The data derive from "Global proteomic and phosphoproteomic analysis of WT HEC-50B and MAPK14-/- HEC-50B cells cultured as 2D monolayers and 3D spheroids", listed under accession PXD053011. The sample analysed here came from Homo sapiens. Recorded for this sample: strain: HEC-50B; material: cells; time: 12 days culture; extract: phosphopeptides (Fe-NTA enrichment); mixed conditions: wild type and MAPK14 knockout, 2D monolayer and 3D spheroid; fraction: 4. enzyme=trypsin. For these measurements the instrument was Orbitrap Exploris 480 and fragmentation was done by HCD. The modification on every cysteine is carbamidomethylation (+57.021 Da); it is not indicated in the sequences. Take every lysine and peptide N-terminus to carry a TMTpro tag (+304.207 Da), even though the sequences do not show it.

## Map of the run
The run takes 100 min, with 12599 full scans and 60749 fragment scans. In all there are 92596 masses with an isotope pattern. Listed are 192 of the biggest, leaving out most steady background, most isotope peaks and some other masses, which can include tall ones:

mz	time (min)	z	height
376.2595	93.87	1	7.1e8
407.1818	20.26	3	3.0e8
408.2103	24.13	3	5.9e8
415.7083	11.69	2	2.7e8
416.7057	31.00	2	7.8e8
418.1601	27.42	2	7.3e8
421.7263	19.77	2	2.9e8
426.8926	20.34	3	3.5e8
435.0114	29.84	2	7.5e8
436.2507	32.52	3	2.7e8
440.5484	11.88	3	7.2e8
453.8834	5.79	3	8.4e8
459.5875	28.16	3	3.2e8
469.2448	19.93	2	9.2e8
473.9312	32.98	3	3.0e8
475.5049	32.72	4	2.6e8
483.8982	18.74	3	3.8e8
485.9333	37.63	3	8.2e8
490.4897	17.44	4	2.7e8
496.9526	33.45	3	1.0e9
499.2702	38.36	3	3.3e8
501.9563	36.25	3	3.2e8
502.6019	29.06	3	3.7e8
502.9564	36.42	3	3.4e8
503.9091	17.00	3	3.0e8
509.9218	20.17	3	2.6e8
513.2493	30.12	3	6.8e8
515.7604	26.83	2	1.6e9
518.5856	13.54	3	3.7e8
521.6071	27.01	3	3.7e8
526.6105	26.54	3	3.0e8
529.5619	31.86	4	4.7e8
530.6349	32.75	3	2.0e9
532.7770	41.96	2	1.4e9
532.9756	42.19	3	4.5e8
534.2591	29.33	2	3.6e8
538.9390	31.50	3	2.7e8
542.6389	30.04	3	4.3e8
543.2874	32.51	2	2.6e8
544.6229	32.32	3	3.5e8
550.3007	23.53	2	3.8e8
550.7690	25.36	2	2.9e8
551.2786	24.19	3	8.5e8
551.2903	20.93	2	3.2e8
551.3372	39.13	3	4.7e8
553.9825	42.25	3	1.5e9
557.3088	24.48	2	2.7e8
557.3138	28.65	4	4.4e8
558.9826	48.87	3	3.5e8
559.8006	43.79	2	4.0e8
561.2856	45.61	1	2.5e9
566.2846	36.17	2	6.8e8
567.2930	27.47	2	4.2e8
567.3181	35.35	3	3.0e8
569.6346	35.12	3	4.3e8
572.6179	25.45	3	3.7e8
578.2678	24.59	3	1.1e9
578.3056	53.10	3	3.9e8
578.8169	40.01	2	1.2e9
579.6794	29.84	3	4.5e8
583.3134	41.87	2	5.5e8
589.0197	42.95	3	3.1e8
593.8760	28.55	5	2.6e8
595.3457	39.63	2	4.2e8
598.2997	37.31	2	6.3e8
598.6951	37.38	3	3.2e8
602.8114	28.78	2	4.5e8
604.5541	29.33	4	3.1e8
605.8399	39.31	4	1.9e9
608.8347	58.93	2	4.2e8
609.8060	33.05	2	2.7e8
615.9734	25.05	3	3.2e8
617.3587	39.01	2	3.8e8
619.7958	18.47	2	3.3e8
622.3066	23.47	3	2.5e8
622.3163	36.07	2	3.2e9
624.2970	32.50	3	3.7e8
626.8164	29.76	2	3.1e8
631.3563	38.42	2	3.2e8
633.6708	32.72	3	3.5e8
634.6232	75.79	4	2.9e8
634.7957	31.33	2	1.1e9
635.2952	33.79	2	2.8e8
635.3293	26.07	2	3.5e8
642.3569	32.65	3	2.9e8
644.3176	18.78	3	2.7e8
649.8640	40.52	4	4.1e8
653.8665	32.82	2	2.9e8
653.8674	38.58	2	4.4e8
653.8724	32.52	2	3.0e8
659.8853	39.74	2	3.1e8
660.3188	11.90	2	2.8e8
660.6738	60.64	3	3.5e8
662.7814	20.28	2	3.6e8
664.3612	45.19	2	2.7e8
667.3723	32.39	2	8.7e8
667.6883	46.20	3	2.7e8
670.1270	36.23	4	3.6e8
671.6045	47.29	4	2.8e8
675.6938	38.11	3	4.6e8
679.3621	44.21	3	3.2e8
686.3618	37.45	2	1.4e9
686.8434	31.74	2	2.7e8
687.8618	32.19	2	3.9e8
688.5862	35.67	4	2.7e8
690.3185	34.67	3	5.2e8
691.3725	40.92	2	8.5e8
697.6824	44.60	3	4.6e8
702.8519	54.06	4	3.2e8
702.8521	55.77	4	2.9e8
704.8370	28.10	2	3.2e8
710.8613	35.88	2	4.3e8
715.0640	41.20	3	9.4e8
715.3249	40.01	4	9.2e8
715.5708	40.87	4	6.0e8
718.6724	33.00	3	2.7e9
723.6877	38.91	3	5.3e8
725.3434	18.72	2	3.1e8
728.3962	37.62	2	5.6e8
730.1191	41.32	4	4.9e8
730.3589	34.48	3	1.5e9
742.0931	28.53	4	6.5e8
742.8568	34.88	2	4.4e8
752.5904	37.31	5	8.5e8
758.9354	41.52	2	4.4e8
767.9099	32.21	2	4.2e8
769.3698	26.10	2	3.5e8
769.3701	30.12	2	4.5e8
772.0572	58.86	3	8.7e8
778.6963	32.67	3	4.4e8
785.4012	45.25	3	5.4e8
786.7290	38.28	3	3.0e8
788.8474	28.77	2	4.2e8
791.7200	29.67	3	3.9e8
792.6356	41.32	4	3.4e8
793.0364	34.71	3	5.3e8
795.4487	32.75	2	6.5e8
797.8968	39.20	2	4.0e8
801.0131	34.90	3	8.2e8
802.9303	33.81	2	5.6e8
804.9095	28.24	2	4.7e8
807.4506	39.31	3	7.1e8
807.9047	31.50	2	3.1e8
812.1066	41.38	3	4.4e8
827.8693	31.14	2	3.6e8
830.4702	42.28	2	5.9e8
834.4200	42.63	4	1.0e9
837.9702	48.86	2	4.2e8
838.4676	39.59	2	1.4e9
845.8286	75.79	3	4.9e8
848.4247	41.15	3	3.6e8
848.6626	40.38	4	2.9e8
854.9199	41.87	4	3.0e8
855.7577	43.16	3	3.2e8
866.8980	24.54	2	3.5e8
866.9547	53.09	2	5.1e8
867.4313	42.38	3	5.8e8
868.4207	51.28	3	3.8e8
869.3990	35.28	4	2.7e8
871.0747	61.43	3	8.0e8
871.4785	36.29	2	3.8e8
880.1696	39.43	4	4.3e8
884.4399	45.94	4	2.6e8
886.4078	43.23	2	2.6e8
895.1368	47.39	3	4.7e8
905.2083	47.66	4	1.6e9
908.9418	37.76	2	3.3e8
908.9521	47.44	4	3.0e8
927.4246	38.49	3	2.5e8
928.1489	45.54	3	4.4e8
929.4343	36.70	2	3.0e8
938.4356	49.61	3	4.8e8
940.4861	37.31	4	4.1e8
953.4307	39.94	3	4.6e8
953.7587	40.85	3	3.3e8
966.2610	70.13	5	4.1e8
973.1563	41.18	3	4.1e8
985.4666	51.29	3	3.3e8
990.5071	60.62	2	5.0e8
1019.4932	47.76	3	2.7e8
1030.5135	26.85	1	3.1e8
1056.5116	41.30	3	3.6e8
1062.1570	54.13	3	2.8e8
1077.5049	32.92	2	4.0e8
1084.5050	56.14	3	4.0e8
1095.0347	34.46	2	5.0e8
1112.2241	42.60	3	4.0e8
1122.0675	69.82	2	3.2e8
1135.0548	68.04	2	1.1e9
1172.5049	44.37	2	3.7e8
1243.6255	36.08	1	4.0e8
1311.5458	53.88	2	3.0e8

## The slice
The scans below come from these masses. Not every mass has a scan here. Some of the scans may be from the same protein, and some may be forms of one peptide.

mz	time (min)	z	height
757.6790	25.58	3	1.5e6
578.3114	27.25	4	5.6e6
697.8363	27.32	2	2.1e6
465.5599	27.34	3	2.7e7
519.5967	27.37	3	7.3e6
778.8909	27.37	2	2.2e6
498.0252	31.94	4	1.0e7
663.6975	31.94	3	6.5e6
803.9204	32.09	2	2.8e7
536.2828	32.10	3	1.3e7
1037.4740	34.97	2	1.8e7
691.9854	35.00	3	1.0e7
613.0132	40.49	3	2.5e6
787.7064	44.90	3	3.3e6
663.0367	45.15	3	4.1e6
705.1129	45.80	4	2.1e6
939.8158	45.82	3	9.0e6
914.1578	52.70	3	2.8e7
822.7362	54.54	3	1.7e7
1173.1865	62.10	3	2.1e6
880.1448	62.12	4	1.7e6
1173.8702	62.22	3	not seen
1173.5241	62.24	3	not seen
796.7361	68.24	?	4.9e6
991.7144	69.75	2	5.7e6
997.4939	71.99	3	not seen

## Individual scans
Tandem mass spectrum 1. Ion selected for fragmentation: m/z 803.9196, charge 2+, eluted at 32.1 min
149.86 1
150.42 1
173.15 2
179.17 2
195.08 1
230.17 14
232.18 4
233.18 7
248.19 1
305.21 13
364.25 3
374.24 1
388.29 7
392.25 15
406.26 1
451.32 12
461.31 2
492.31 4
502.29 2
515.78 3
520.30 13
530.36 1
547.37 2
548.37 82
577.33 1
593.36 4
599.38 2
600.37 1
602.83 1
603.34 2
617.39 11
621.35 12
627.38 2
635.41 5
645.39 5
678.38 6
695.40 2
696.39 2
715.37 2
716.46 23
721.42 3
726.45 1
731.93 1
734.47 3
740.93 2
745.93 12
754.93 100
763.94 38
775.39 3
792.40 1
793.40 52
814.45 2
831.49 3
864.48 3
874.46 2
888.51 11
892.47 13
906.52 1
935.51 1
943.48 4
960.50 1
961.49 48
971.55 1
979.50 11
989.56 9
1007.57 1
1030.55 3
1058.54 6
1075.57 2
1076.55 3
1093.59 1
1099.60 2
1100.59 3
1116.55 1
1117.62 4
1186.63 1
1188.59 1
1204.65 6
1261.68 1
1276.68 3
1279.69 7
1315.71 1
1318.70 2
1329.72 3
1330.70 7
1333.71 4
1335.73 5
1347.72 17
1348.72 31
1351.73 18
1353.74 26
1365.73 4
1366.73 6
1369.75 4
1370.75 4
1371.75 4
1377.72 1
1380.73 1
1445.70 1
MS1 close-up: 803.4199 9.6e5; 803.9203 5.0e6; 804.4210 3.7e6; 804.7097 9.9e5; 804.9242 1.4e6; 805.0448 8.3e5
Likeliest peptide: SQTGDVS[Phospho]PK - 0.99
Peak labels: 305.21 (intact tag); 364.25 (a1); 392.25 (b1); 451.32 (y1); 492.31 (a2); 502.29 (b2-H2O); 520.30 (b2); 530.36 (y2-H2O); 548.37 (y2); 593.36 (a3); 603.34 (b3-H2O); 617.39 (y3-H3PO4); 621.35 (b3); 678.38 (b4); 715.37 (y3); 716.46 (y4-H3PO4); 754.93 (precursor-H3PO4++); 775.39 (b5-H2O); 793.40 (b5); 831.49 (y5-H3PO4); 864.48 (a6); 874.46 (b6-H2O); 888.51 (y6-H3PO4); 892.47 (b6); 961.49 (b7-H3PO4); 989.56 (y7-H3PO4); 1058.54 (b8-H3PO4); 1117.62 (y8-H3PO4)

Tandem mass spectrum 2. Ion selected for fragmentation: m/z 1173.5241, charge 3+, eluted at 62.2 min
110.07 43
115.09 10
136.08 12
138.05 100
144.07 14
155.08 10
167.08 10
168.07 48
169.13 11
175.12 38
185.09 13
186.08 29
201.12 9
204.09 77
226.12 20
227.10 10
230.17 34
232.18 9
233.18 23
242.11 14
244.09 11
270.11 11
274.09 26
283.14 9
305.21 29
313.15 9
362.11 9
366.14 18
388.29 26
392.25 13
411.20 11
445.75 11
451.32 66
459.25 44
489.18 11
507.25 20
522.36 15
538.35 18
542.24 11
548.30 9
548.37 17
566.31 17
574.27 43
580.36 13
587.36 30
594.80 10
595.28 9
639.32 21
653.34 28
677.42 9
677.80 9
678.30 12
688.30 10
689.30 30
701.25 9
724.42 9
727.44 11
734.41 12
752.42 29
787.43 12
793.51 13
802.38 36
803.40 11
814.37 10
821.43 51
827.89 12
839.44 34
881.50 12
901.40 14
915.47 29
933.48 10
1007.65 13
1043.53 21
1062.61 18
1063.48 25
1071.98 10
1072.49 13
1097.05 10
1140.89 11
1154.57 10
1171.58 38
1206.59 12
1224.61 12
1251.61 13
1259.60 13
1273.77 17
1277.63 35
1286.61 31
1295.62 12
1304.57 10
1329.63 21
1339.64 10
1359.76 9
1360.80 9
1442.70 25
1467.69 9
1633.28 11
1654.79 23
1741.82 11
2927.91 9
Likeliest peptide: SSSSVSPS[Phospho]SNAPGSCSPDGVDQQLLDDFHR with an M+1 precursor - 0.45; SSSSVS[Phospho]PSSNAPGSCSPDGVDQQLLDDFHR with an M+1 precursor - 0.30; SSSSVSPSS[Phospho]NAPGSCSPDGVDQQLLDDFHR with an M+1 precursor - 0.25
Peak labels (first sequence): 110.07 (immonium H); 175.12 (y1); 226.12 (internal-APG); 242.11 (internal-PGS); 270.11 (internal-PDG); 283.14 (internal-NAP); 305.21 (intact tag); 313.15 (internal-APGS); 392.25 (b1); 459.25 (y3); 489.18 (internal-PGSCS); 548.30 (b3-H2O); 566.31 (b3); 574.27 (y4); 653.34 (b4); 689.30 (y5); 724.42 (a5); 734.41 (b5-H2O); 752.42 (b5); 802.38 (y6); 821.43 (b6-H2O); 827.89 (y14++); 839.44 (b6); 915.47 (y7); 1043.53 (y8); 1071.98 (y19++); 1154.57 (y9-NH3); 1171.58 (y9); 1206.59 (b10-H3PO4); 1277.63 (b11-H3PO4); 1286.61 (y10); 1304.57 (b10); 1442.70 (y12); 1654.79 (y14); 1741.82 (y15)

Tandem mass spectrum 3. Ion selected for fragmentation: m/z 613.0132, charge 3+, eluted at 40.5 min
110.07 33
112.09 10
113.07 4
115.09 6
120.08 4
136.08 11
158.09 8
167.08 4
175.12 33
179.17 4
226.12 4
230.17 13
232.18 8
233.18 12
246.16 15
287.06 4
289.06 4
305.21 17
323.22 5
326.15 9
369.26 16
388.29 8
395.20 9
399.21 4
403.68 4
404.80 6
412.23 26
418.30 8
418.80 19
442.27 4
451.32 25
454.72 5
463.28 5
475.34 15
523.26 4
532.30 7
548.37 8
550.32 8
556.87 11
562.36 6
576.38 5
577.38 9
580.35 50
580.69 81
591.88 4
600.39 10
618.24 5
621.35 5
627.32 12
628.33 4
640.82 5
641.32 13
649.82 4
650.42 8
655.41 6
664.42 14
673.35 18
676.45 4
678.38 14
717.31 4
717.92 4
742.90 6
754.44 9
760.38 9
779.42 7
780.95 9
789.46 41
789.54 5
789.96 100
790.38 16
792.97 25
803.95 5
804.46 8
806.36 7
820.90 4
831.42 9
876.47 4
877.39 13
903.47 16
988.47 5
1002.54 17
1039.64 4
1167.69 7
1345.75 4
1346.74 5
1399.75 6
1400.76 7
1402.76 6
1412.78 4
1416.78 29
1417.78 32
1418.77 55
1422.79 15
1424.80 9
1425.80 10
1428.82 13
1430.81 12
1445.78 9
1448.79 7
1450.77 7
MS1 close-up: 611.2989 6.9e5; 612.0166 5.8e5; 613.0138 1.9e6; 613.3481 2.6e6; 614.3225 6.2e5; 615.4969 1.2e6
Likeliest peptide: KVIYSQPS[Phospho]AR - 0.95; KVIYS[Phospho]QPSAR - 0.05
Peak labels (first sequence): 112.09 (immonium R-NH3); 136.08 (immonium Y); 158.09 (y1-NH3); 175.12 (y1); 246.16 (y2); 305.21 (intact tag); 369.26 (b1++); 412.23 (y4-H3PO4); 418.80 (b2++); 475.34 (b3++); 556.87 (b4++); 580.35 (precursor-H3PO4+++); 580.69 (precursor-H3PO4+++ M+1); 591.88 (b5-NH3++); 600.39 (b5++); 627.32 (y6-H3PO4); 655.41 (b6-H2O++); 664.42 (b6++); 790.38 (y7-H3PO4); 903.47 (y8-H3PO4); 1002.54 (y9-H3PO4)

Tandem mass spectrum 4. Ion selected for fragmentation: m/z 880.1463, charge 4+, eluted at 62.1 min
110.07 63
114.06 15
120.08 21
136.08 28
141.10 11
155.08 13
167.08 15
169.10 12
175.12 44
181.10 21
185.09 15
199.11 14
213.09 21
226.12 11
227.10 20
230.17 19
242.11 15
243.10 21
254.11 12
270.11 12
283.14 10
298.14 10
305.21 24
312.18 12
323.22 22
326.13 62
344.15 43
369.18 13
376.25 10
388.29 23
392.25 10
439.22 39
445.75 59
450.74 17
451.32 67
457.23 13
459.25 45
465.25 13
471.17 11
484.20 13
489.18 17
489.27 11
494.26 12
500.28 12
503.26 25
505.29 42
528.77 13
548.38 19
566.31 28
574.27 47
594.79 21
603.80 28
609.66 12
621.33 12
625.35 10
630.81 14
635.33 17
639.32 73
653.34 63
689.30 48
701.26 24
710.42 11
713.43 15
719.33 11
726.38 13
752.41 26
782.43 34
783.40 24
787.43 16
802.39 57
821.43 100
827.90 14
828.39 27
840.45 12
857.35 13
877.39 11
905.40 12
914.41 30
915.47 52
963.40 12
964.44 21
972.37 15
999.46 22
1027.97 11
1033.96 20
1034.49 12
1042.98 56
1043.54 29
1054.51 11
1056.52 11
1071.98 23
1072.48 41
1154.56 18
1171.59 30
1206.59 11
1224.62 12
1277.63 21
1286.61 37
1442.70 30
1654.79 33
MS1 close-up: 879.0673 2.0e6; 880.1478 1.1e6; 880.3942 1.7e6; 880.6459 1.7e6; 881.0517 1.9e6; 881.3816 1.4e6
Likeliest peptide: SSSSVS[Phospho]PSSNAPGSCSPDGVDQQLLDDFHR - 0.98
Peak labels: 110.07 (immonium H); 120.08 (immonium F); 175.12 (y1); 226.12 (internal-APG); 242.11 (internal-PGS); 270.11 (internal-PDG); 283.14 (internal-NAP); 305.21 (intact tag); 312.18 (y2); 344.15 (internal-LDD); 369.18 (internal-PDGV); 392.25 (b1); 457.23 (internal-LLDD); 459.25 (y3); 484.20 (internal-PDGVD); 489.18 (internal-PGSCS); 566.31 (b3); 574.27 (y4); 625.35 (a4); 635.33 (b4-H2O); 653.34 (b4); 689.30 (y5); 752.41 (b5); 802.39 (y6); 821.43 (b6-H3PO4); 827.90 (y14++); 915.47 (y7); 1043.54 (y8); 1071.98 (y19++); 1072.48 (y19++ M+1); 1154.56 (y9-NH3); 1171.59 (y9); 1206.59 (b10-H3PO4); 1277.63 (b11-H3PO4); 1286.61 (y10); 1442.70 (y12); 1654.79 (y14)

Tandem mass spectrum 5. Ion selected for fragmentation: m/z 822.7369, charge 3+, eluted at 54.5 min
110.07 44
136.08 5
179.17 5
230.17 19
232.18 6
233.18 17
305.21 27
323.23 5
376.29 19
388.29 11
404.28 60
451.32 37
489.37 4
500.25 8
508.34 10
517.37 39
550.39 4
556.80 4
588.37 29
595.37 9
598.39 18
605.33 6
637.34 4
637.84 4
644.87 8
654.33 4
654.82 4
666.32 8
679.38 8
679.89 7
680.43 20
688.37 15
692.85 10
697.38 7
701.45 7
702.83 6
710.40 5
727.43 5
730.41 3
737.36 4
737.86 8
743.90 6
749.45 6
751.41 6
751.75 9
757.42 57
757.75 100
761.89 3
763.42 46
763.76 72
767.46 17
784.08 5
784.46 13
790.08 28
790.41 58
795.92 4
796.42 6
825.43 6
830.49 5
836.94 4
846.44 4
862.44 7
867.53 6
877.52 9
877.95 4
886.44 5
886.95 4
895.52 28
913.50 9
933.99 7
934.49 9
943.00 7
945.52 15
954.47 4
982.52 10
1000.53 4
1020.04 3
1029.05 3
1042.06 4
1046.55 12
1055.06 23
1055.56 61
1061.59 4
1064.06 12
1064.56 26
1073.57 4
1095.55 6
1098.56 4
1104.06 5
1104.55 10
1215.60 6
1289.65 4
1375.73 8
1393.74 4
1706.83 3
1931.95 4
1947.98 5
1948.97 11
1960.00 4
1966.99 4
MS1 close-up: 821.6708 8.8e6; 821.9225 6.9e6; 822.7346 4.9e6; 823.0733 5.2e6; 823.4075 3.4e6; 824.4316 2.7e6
Likeliest peptide: VIYSQPS[Phospho]ARS[Phospho]EGEFK - 0.99
Peak labels: 136.08 (immonium Y); 305.21 (intact tag); 376.29 (a1); 404.28 (b1); 451.32 (y1); 489.37 (a2); 517.37 (b2); 598.39 (y2); 605.33 (y8-H3PO4++); 644.87 (b9-H3PO4++); 654.33 (y8++); 654.82 (y8++ M+1); 680.43 (b3); 710.40 (y3-NH3); 727.43 (y3); 737.36 (y10-H3PO4++); 749.45 (b4-H2O); 767.46 (b4); 784.46 (y4); 790.08 (precursor-H3PO4+++); 790.41 (precursor-H3PO4+++ M+1); 867.53 (a5); 895.52 (b5); 913.50 (y5); 982.52 (y6-H3PO4); 1061.59 (b7-H3PO4)

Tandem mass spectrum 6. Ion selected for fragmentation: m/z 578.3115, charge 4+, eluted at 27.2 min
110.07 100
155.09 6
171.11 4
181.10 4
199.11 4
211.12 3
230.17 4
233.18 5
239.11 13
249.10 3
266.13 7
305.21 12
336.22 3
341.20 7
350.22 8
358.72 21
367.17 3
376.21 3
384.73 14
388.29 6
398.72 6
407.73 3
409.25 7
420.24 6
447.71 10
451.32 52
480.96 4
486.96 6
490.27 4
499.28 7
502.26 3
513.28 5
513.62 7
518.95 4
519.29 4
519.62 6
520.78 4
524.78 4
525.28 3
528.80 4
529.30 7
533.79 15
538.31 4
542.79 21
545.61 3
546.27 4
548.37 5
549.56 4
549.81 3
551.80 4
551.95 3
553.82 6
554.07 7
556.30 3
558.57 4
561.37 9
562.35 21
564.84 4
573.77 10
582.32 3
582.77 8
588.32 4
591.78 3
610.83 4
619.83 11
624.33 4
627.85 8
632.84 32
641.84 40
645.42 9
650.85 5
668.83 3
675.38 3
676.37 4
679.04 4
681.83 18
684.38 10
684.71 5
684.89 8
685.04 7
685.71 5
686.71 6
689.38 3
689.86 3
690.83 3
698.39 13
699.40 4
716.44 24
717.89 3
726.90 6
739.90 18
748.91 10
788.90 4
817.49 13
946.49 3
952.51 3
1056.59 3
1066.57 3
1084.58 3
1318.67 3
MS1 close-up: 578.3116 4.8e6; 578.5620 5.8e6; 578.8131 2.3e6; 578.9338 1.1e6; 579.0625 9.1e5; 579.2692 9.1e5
Likeliest peptide: RTHS[Phospho]AGTSPTITHQK - 0.55; RT[Phospho]HSAGTSPTITHQK - 0.45
Peak labels (first sequence): 110.07 (immonium H); 171.11 (internal-PT-CO); 181.10 (internal-PT-H2O); 199.11 (internal-PT); 211.12 (internal-TH-CO); 239.11 (internal-TH); 266.13 (internal-HQ); 305.21 (intact tag); 350.22 (b3++); 358.72 (y3++); 367.17 (internal-THQ); 384.73 (b4-H3PO4++); 409.25 (y4++); 420.24 (b5-H3PO4++); 451.32 (y1); 499.28 (b7-H3PO4++); 542.79 (b8-H3PO4++); 553.82 (precursor-H3PO4++++); 554.07 (precursor-H3PO4++++ M+1); 561.37 (y2-H2O); 564.84 (y7++); 582.77 (b8-H2O++); 591.78 (b8++); 641.84 (b10-H3PO4++); 681.83 (b10-H2O++); 690.83 (b10++); 698.39 (b11-H3PO4++); 716.44 (y3); 748.91 (b12-H3PO4++); 788.90 (b12-H2O++); 817.49 (y4); 1084.58 (b8-H3PO4)

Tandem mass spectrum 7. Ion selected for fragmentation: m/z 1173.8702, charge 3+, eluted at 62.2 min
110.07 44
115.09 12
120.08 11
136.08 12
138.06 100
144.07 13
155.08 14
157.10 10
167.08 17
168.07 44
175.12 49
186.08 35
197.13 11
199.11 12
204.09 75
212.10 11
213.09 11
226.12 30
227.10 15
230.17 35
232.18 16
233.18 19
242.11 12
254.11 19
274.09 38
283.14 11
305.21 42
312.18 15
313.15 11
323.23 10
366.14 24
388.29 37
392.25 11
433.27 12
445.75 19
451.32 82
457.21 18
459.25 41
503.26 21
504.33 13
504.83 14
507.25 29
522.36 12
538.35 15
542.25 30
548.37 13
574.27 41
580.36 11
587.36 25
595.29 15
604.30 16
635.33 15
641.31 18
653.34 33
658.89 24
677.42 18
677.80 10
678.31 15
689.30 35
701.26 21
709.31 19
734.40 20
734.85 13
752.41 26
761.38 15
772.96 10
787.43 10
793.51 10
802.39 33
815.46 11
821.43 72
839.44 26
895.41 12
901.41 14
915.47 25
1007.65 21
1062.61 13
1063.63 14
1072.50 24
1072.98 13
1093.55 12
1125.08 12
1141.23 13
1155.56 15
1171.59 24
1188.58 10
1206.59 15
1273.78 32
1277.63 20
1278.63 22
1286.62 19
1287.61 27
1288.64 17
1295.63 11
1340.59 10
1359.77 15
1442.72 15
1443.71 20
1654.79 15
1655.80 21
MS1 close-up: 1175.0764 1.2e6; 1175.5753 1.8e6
Likeliest peptide: SSSSVSPS[Phospho]SNAPGSCSPDGVDQQLLDDFHR with an M+2 precursor - 0.35; SSSSVS[Phospho]PSSNAPGSCSPDGVDQQLLDDFHR with an M+2 precursor - 0.20; SSSSVSPSSNAPGSCS[Phospho]PDGVDQQLLDDFHR with an M+2 precursor - 0.15; SSSSVSPSS[Phospho]NAPGSCSPDGVDQQLLDDFHR with an M+2 precursor - 0.10; none of these - 0.20
Peak labels (first sequence): 110.07 (immonium H); 120.08 (immonium F); 175.12 (y1); 226.12 (internal-APG); 242.11 (internal-PGS); 283.14 (internal-NAP); 305.21 (intact tag); 312.18 (y2); 313.15 (internal-APGS); 392.25 (b1); 459.25 (y3); 574.27 (y4); 635.33 (b4-H2O); 653.34 (b4); 689.30 (y5); 734.40 (b5-H2O); 752.41 (b5); 802.39 (y6); 821.43 (b6-H2O); 839.44 (b6); 915.47 (y7); 1171.59 (y9); 1206.59 (b10-H3PO4); 1277.63 (b11-H3PO4); 1278.63 (b11-H3PO4 M+1); 1286.62 (y10); 1287.61 (y10 M+1); 1442.72 (y12); 1443.71 (y12 M+1); 1654.79 (y14)

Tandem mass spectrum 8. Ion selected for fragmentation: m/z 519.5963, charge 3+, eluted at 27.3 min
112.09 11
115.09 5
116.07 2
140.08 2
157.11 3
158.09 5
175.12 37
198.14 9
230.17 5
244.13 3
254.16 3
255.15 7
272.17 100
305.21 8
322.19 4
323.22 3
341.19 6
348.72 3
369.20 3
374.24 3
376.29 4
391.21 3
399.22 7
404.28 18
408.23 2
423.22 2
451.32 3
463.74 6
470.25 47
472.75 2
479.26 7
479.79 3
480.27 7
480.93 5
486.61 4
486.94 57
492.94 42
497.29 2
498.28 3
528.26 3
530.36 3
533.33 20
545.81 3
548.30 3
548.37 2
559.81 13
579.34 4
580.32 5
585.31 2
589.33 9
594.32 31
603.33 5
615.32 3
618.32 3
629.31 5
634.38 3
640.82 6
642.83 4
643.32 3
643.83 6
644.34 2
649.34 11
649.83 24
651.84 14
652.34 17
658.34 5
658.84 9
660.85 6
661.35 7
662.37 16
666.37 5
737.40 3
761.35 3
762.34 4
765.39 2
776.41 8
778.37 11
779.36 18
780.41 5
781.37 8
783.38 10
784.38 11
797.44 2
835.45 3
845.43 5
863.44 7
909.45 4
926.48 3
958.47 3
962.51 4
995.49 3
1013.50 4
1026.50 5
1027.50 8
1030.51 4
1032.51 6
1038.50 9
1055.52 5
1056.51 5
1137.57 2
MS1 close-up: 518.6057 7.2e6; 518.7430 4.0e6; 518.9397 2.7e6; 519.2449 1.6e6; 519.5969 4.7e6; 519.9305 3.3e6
Likeliest peptide: VEENSVRS[Phospho]PR - 0.99
Peak labels: 112.09 (immonium R-NH3); 157.11 (y1-H2O); 158.09 (y1-NH3); 175.12 (y1); 254.16 (y2-H2O); 255.15 (y2-NH3); 272.17 (y2); 305.21 (intact tag); 341.19 (y3-H3PO4); 376.29 (a1); 399.22 (y7-H3PO4++); 404.28 (b1); 463.74 (y8-H3PO4++); 486.94 (precursor-H3PO4+++); 497.29 (y4-H3PO4); 528.26 (y9-H3PO4++); 533.33 (b2); 559.81 (b7++); 594.32 (b8-H3PO4++); 634.38 (a3); 662.37 (b3); 776.41 (b4); 781.37 (y6); 797.44 (y7-H3PO4); 835.45 (a5); 845.43 (b5-H2O); 863.44 (b5); 926.48 (y8-H3PO4); 962.51 (b6); 1055.52 (y9-H3PO4)

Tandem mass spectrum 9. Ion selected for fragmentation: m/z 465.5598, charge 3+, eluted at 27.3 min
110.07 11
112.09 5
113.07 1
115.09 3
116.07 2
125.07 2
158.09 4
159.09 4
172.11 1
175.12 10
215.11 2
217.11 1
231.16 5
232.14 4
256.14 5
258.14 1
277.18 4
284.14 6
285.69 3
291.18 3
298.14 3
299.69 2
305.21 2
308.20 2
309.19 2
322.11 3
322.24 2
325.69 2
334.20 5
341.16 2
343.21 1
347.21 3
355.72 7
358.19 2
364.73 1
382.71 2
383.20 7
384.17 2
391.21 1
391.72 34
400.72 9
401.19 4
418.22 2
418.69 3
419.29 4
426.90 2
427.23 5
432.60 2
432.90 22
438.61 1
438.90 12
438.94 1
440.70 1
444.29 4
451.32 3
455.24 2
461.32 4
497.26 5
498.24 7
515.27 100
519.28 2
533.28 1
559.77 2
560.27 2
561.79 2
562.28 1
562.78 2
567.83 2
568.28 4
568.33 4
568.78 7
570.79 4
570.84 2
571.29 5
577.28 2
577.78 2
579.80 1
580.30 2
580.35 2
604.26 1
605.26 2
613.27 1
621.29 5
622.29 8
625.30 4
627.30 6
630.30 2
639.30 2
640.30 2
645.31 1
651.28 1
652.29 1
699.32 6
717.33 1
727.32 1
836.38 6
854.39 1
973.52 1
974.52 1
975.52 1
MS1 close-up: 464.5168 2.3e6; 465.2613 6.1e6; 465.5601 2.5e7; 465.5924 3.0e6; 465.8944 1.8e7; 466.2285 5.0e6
Likeliest peptide: RHS[Phospho]DPWGR - 0.99
Peak labels: 110.07 (immonium H); 112.09 (immonium R-NH3); 158.09 (y1-NH3); 159.09 (immonium W); 175.12 (y1); 215.11 (y2-NH3); 231.16 (b1++); 232.14 (y2); 256.14 (internal-PW-CO); 258.14 (y4++); 284.14 (internal-PW); 291.18 (b2-NH3++); 299.69 (b2++); 305.21 (intact tag); 334.20 (b3-H3PO4++); 341.16 (internal-PWG); 391.72 (b4-H3PO4++); 401.19 (y3-NH3); 418.22 (y3); 418.69 (y7-H3PO4++); 432.90 (precursor-H3PO4+++); 440.70 (b4++); 461.32 (b1); 497.26 (y4-H2O); 498.24 (y4-NH3); 515.27 (y4); 533.28 (b6-H3PO4++); 613.27 (y5-NH3); 630.30 (y5); 699.32 (y6-H3PO4); 836.38 (y7-H3PO4)

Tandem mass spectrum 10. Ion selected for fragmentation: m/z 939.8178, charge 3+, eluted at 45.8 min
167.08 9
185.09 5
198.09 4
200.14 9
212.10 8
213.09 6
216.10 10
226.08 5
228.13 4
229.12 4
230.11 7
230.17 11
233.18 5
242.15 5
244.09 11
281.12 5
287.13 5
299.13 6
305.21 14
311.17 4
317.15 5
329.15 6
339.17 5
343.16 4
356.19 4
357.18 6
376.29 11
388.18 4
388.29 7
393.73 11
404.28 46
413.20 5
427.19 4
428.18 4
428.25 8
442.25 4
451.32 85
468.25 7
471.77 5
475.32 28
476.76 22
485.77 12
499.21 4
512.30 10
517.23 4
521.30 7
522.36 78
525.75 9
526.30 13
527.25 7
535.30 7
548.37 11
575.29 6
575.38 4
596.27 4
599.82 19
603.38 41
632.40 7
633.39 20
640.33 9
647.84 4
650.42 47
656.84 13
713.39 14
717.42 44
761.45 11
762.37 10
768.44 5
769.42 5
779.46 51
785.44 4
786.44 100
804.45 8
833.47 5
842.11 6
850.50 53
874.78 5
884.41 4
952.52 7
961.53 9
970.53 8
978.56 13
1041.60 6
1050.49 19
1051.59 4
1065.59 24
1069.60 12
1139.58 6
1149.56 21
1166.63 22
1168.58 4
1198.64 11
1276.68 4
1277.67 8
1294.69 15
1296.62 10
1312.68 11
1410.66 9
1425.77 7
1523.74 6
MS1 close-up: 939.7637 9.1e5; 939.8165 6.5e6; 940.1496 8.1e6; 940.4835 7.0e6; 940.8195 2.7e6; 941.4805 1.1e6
Likeliest peptide: VAQNS[Phospho]PSVENIQTSQAEQAK - 0.99
Peak labels: 167.08 (internal-PS-H2O); 185.09 (internal-PS); 198.09 (internal-SQ-H2O); 200.14 (internal-NI-CO); 212.10 (internal-QT-H2O); 216.10 (internal-SQ); 226.08 (internal-EN-H2O); 228.13 (internal-NI); 229.12 (internal-VE); 230.11 (internal-QT); 242.15 (internal-IQ); 244.09 (internal-EN); 287.13 (internal-SQA); 299.13 (internal-QTS-H2O); 305.21 (intact tag); 317.15 (internal-QTS); 329.15 (internal-QAE); 339.17 (internal-ENI-H2O); 343.16 (internal-VEN); 356.19 (internal-NIQ); 357.18 (internal-ENI); 376.29 (a1); 388.18 (internal-TSQA); 404.28 (b1); 413.20 (internal-PSVE); 451.32 (y1); 475.32 (b2); 522.36 (y2); 527.25 (internal-PSVEN); 575.38 (a3); 603.38 (b3); 632.40 (y3-H2O); 633.39 (y3-NH3); 640.33 (internal-PSVENI); 650.42 (y3); 717.42 (b4); 761.45 (y4-H2O); 779.46 (y4); 786.44 (b5-H3PO4); 833.47 (y5-NH3); 850.50 (y5); 884.41 (b5); 961.53 (y6-NH3); 970.53 (b7-H3PO4); 978.56 (y6); 1050.49 (b7-H2O); 1065.59 (y7); 1069.60 (b8-H3PO4); 1149.56 (b8-H2O); 1166.63 (y8); 1198.64 (b9-H3PO4); 1276.68 (y9-H2O); 1277.67 (y9-NH3); 1294.69 (y9); 1296.62 (b9); 1312.68 (b10-H3PO4); 1410.66 (b10); 1425.77 (b11-H3PO4); 1523.74 (b11)

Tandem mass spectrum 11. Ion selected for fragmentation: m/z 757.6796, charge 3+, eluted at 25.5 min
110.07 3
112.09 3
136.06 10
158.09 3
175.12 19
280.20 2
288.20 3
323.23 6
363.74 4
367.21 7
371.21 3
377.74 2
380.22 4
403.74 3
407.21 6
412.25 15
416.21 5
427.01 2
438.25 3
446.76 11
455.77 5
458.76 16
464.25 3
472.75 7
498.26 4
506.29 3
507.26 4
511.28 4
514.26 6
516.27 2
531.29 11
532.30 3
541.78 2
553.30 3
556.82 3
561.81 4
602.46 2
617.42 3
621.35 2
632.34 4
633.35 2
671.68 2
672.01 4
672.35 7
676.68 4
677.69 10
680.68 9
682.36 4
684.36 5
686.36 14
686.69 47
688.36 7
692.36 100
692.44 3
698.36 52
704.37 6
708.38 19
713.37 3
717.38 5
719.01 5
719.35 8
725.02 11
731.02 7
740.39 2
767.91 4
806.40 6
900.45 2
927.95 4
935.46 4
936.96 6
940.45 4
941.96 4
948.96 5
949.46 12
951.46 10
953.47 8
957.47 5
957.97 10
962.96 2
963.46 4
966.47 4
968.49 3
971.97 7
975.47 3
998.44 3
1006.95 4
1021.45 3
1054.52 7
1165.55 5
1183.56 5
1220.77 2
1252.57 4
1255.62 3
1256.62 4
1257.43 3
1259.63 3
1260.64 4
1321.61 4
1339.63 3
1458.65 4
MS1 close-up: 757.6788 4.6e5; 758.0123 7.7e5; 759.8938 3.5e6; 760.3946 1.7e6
Likeliest peptide: RRHS[Phospho]S[Phospho]ETFSSTPSATR - 0.85; RRHS[Phospho]SET[Phospho]FSSTPSATR - 0.15
Peak labels (first sequence): 110.07 (immonium H); 112.09 (immonium R-NH3); 158.09 (y1-NH3); 175.12 (y1); 377.74 (b3++); 412.25 (b4-H3PO4++); 514.26 (y5-NH3); 531.29 (y5); 617.42 (b2); 632.34 (y6); 725.02 (precursor-H3PO4+++); 806.40 (y8); 935.46 (y9-H2O); 953.47 (y9); 998.44 (b14++); 1054.52 (y10); 1165.55 (y11-H2O); 1183.56 (y11); 1252.57 (y12-H3PO4)

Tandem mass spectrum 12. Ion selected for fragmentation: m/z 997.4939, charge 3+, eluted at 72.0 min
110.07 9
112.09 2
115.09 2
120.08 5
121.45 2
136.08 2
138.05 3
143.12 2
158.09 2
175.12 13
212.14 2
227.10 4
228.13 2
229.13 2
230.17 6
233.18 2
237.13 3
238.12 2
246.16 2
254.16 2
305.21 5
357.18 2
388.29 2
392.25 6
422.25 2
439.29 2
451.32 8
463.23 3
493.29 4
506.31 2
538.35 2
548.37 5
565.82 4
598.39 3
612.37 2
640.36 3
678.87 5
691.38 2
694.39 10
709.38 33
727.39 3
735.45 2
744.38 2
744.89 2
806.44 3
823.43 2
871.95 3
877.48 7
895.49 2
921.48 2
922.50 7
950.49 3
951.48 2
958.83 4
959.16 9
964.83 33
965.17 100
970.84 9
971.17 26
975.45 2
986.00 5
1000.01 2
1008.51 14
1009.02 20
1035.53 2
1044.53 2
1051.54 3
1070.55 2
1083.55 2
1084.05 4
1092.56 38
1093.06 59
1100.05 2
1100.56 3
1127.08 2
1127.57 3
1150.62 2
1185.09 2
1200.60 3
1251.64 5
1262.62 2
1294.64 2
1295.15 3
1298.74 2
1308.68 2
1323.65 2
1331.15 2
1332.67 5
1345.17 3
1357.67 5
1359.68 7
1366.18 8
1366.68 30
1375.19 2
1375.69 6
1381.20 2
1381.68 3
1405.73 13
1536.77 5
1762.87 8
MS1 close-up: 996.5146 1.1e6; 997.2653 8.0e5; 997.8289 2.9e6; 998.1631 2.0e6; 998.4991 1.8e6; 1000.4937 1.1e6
Likeliest peptide: STFS[Phospho]PAPRPEMPGTVEVESTFLAR - 0.99
Peak labels: 112.09 (immonium R-NH3); 120.08 (immonium F); 158.09 (y1-NH3); 175.12 (y1); 227.10 (internal-PE); 229.13 (y2-NH3); 246.16 (y2); 254.16 (internal-PR); 305.21 (intact tag); 392.25 (b1); 422.25 (internal-PAPR); 493.29 (b2); 506.31 (y4); 565.82 (b8-H3PO4++); 612.37 (a3); 640.36 (b3); 678.87 (b10-H3PO4++); 694.39 (y6); 709.38 (b4-H3PO4); 744.38 (b11-H3PO4++); 744.89 (b11-H3PO4++ M+1); 806.44 (b5-H3PO4); 823.43 (y7); 871.95 (b14-H3PO4++); 877.48 (b6-H3PO4); 921.48 (b15-H3PO4++); 922.50 (y8); 951.48 (y17-NH3++); 964.83 (precursor-H3PO4+++); 965.17 (precursor-H3PO4+++ M+1); 975.45 (b6); 986.00 (b16-H3PO4++); 1000.01 (y18-NH3++); 1008.51 (y18++); 1009.02 (y18++ M+1); 1035.53 (b17-H3PO4++); 1051.54 (y9); 1083.55 (y20-H2O++); 1084.05 (y20-NH3++); 1092.56 (y20++); 1093.06 (y20++ M+1); 1100.05 (b18-H3PO4++); 1100.56 (b18-H3PO4++ M+1); 1127.08 (y21-H3PO4++); 1127.57 (y21-H3PO4++ M+1); 1150.62 (y10); 1200.60 (y22-H3PO4++); 1308.68 (y12); 1405.73 (y13); 1536.77 (y14); 1762.87 (y16)

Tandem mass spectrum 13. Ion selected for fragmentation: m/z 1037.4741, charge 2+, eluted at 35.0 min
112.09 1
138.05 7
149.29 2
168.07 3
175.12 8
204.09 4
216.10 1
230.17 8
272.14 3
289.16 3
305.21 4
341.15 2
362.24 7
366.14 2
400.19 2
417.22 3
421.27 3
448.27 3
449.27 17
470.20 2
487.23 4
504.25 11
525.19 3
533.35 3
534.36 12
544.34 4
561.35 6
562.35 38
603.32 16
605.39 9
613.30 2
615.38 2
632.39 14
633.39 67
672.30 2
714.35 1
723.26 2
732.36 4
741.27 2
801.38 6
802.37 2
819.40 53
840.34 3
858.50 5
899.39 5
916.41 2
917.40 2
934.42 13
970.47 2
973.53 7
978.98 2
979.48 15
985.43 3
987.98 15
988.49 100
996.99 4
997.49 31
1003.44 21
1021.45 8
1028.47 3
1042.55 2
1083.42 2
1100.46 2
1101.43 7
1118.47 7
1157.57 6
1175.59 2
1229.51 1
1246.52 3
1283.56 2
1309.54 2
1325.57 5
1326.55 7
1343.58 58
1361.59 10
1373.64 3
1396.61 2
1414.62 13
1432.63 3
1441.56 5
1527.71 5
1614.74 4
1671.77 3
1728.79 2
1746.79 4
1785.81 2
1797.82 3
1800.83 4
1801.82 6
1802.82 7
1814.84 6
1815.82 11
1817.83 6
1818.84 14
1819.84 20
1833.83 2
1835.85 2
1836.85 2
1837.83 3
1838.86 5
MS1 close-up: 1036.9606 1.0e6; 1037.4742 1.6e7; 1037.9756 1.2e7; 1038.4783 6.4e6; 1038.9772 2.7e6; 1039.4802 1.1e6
Likeliest peptide: GSLAPQDS[Phospho]DSEVSQNR - 0.99
Peak labels: 112.09 (immonium R-NH3); 175.12 (y1); 216.10 (internal-SQ); 272.14 (y2-NH3); 289.16 (y2); 305.21 (intact tag); 341.15 (internal-PQD); 362.24 (b1); 400.19 (y3-NH3); 417.22 (y3); 421.27 (a2); 449.27 (b2); 487.23 (y4-NH3); 504.25 (y4); 534.36 (a3); 544.34 (b3-H2O); 562.35 (b3); 603.32 (y5); 605.39 (a4); 615.38 (b4-H2O); 633.39 (b4); 672.30 (y12-H3PO4++); 714.35 (y6-H2O); 732.36 (y6); 801.38 (y7-H2O); 802.37 (y7-NH3); 819.40 (y7); 858.50 (b6); 916.41 (y8-H2O); 917.40 (y8-NH3); 934.42 (y8); 973.53 (b7); 988.49 (precursor-H3PO4++); 1003.44 (y9-H3PO4); 1028.47 (precursor-H2O++); 1042.55 (b8-H3PO4); 1101.43 (y9); 1118.47 (y10-H3PO4); 1157.57 (b9-H3PO4); 1246.52 (y11-H3PO4); 1343.58 (y12-H3PO4); 1373.64 (b11-H3PO4); 1414.62 (y13-H3PO4); 1441.56 (y12); 1527.71 (y14-H3PO4); 1614.74 (y15-H3PO4)

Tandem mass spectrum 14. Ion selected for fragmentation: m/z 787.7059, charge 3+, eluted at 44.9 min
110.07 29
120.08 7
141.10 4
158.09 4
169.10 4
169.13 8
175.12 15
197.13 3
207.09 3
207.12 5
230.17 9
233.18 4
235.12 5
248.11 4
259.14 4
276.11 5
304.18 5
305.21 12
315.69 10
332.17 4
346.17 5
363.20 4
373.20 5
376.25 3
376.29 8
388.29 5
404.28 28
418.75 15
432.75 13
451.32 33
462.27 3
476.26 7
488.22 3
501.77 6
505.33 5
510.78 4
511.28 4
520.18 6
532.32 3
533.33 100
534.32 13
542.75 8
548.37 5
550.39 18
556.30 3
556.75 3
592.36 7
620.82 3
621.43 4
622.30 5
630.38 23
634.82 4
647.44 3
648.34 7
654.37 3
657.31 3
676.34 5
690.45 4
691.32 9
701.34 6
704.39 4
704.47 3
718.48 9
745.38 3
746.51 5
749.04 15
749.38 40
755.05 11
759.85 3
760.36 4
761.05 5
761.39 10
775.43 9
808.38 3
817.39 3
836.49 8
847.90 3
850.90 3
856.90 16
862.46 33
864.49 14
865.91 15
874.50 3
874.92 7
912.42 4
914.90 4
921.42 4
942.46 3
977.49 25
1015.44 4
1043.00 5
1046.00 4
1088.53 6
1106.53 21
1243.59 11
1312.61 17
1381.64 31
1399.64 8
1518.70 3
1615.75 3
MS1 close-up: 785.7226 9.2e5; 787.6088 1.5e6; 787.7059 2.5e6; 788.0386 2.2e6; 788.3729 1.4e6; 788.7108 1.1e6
Likeliest peptide: VEPPHSS[Phospho]HEDLTDGLSTR - 0.95
Peak labels: 110.07 (immonium H); 158.09 (y1-NH3); 175.12 (y1); 207.12 (internal-PH-CO); 235.12 (internal-PH); 259.14 (y2-NH3); 305.21 (intact tag); 332.17 (internal-PPH); 346.17 (y3-NH3); 363.20 (y3); 376.29 (a1); 404.28 (b1); 432.75 (b5++); 476.26 (b6++); 505.33 (a2); 510.78 (b7-H3PO4++); 511.28 (b7-H3PO4++ M+1); 533.33 (b2); 622.30 (y11++); 630.38 (b3); 648.34 (y6); 701.34 (b10-H3PO4++); 749.38 (y7); 755.05 (precursor-H3PO4+++); 817.39 (y15-H3PO4++); 836.49 (a5); 862.46 (y8); 864.49 (b5); 914.90 (b13++); 977.49 (y9); 1088.53 (y10-H2O); 1106.53 (y10); 1243.59 (y11); 1312.61 (y12-H3PO4); 1399.64 (y13-H3PO4)

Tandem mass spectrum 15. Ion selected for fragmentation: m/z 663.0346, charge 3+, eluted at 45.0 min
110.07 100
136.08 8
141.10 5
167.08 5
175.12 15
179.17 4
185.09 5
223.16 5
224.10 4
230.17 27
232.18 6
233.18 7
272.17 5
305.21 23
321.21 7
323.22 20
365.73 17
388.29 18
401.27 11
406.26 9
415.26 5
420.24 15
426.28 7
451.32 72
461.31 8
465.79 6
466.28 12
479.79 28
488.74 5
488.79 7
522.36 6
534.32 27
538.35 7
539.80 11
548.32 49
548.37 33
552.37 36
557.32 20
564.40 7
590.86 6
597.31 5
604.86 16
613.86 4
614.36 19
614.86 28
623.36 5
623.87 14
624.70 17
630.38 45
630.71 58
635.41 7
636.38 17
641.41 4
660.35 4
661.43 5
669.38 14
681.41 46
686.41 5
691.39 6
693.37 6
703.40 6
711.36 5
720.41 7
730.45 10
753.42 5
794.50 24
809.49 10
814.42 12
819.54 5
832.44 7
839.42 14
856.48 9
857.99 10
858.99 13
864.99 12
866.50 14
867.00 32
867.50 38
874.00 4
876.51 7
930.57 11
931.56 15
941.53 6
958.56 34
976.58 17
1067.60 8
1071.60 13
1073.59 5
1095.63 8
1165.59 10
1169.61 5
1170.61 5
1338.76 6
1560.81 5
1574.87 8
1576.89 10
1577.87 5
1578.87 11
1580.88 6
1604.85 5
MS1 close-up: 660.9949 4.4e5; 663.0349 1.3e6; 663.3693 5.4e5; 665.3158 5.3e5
Likeliest peptide: RSLS[Phospho]VEHLETK - 0.85; RS[Phospho]LSVEHLETK - 0.10
Peak labels (first sequence): 110.07 (immonium H); 305.21 (intact tag); 365.73 (b4-H3PO4++); 415.26 (b5-H3PO4++); 451.32 (y1); 461.31 (b1); 466.28 (y5++); 479.79 (b6-H3PO4++); 548.32 (b7-H3PO4++); 552.37 (y2); 597.31 (b7++); 604.86 (b8-H3PO4++); 630.38 (precursor-H3PO4+++); 630.71 (precursor-H3PO4+++ M+1); 661.43 (b3); 669.38 (b9-H3PO4++); 681.41 (y3); 711.36 (y9-H2O++); 730.45 (b4-H3PO4); 794.50 (y4); 931.56 (y5); 958.56 (b6-H3PO4); 1095.63 (b7-H3PO4)

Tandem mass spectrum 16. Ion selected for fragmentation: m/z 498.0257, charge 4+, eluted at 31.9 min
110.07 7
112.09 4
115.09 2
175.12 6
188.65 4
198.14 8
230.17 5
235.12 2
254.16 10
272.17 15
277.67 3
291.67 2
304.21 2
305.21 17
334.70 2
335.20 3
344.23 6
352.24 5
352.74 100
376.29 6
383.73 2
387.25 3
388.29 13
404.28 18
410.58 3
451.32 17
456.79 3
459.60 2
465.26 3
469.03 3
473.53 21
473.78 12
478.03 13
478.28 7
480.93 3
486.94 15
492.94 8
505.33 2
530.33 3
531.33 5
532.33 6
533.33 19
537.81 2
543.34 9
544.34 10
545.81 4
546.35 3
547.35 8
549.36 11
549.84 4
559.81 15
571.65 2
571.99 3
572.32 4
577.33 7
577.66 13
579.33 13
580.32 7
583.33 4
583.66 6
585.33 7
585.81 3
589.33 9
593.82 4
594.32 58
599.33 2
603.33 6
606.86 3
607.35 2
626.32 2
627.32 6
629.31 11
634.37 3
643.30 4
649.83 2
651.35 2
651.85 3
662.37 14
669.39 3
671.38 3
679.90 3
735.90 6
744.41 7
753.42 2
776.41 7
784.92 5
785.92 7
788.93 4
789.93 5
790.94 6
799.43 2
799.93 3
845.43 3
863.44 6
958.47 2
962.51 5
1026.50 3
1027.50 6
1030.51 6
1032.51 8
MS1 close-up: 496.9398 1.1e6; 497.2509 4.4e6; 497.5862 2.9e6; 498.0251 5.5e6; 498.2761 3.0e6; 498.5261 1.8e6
Compared with scan 8, the neutral mass is about 432.31 Da heavier. Recurring here: scan 8's b1, b2, b3, b4, b5, b6 and b7++.
Likeliest peptide: VEENSVRS[Phospho]PRK - 0.99
Peak labels: 112.09 (immonium R-NH3); 254.16 (internal-PR); 304.21 (y2++); 305.21 (intact tag); 344.23 (y3-NH3++); 352.74 (y3++); 376.29 (a1); 387.25 (y4-H3PO4++); 404.28 (b1); 451.32 (y1); 473.53 (precursor-H3PO4++++); 473.78 (precursor-H3PO4++++ M+1); 505.33 (a2); 533.33 (b2); 559.81 (b7++); 594.32 (b8-H3PO4++); 634.37 (a3); 643.30 (b8++); 662.37 (b3); 679.90 (y9-H3PO4++); 744.41 (y10-H3PO4++); 776.41 (b4); 845.43 (b5-H2O); 863.44 (b5); 962.51 (b6)

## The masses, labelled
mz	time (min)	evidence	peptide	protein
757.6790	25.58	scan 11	RRHS[Phospho]S[Phospho]ETFSSTPSATR (site uncertain)	IRS1
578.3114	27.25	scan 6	RTHS[Phospho]AGTSPTITHQK (site uncertain)	IRS1
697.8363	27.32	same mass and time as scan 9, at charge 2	RHS[Phospho]DPWGR	PHF3
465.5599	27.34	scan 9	RHS[Phospho]DPWGR	PHF3
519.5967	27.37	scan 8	VEENSVRS[Phospho]PR	PHF3
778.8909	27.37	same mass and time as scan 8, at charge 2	VEENSVRS[Phospho]PR	PHF3
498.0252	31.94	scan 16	VEENSVRS[Phospho]PRK	PHF3
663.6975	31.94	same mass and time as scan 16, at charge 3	VEENSVRS[Phospho]PRK	PHF3
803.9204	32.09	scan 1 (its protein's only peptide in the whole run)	SQTGDVS[Phospho]PK	ASAP1 (rests on one peptide)
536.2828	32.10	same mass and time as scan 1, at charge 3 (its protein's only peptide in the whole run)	SQTGDVS[Phospho]PK	ASAP1 (rests on one peptide)
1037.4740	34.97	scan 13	GSLAPQDS[Phospho]DSEVSQNR	PTPN3
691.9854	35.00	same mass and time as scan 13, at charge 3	GSLAPQDS[Phospho]DSEVSQNR	PTPN3
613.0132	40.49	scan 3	KVIYSQPS[Phospho]AR (site uncertain)	F11R
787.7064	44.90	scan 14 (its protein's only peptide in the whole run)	VEPPHSS[Phospho]HEDLTDGLSTR	TMEM94 (rests on one peptide)
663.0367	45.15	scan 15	RSLS[Phospho]VEHLETK (site uncertain)	PTPN3
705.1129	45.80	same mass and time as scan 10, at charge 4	VAQNS[Phospho]PSVENIQTSQAEQAK	PHF3
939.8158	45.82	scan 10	VAQNS[Phospho]PSVENIQTSQAEQAK	PHF3
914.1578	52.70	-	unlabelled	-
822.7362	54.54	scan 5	VIYSQPS[Phospho]ARS[Phospho]EGEFK	F11R
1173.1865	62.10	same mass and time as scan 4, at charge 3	SSSSVS[Phospho]PSSNAPGSCSPDGVDQQLLDDFHR	PTPN3
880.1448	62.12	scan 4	SSSSVS[Phospho]PSSNAPGSCSPDGVDQQLLDDFHR	PTPN3
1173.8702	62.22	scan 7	SSSSVSPS[Phospho]SNAPGSCSPDGVDQQLLDDFHR with an M+2 precursor (site uncertain)	PTPN3
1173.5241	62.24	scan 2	SSSSVSPS[Phospho]SNAPGSCSPDGVDQQLLDDFHR with an M+1 precursor (site uncertain)	PTPN3
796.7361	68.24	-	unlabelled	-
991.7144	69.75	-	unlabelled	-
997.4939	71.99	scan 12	STFS[Phospho]PAPRPEMPGTVEVESTFLAR	PHF3

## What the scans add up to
- Scans 2, 4, 7, 13 and 15: 3 peptides of Tyrosine-protein phosphatase non-receptor type 3 (PTPN3, P26045). These scans cover residues 356-366, 418-433 and 454-483 of its 913 residues.
- Scans 3 and 5: 2 peptides of Junctional adhesion molecule A (F11R, Q9Y624). These scans cover residues 277-292 of its 299 residues.
- Scans 6 and 11: 2 peptides of Insulin receptor substrate 1 (IRS1, P35568). These scans cover residues 524-538 and 1097-1112 of its 1242 residues.
- Scans 8, 9, 10, 12 and 16: 5 peptides of PHD finger protein 3 (PHF3, Q92576). These scans cover residues 118-128, 1181-1204, 1718-1737 and 1896-1903 of its 2039 residues.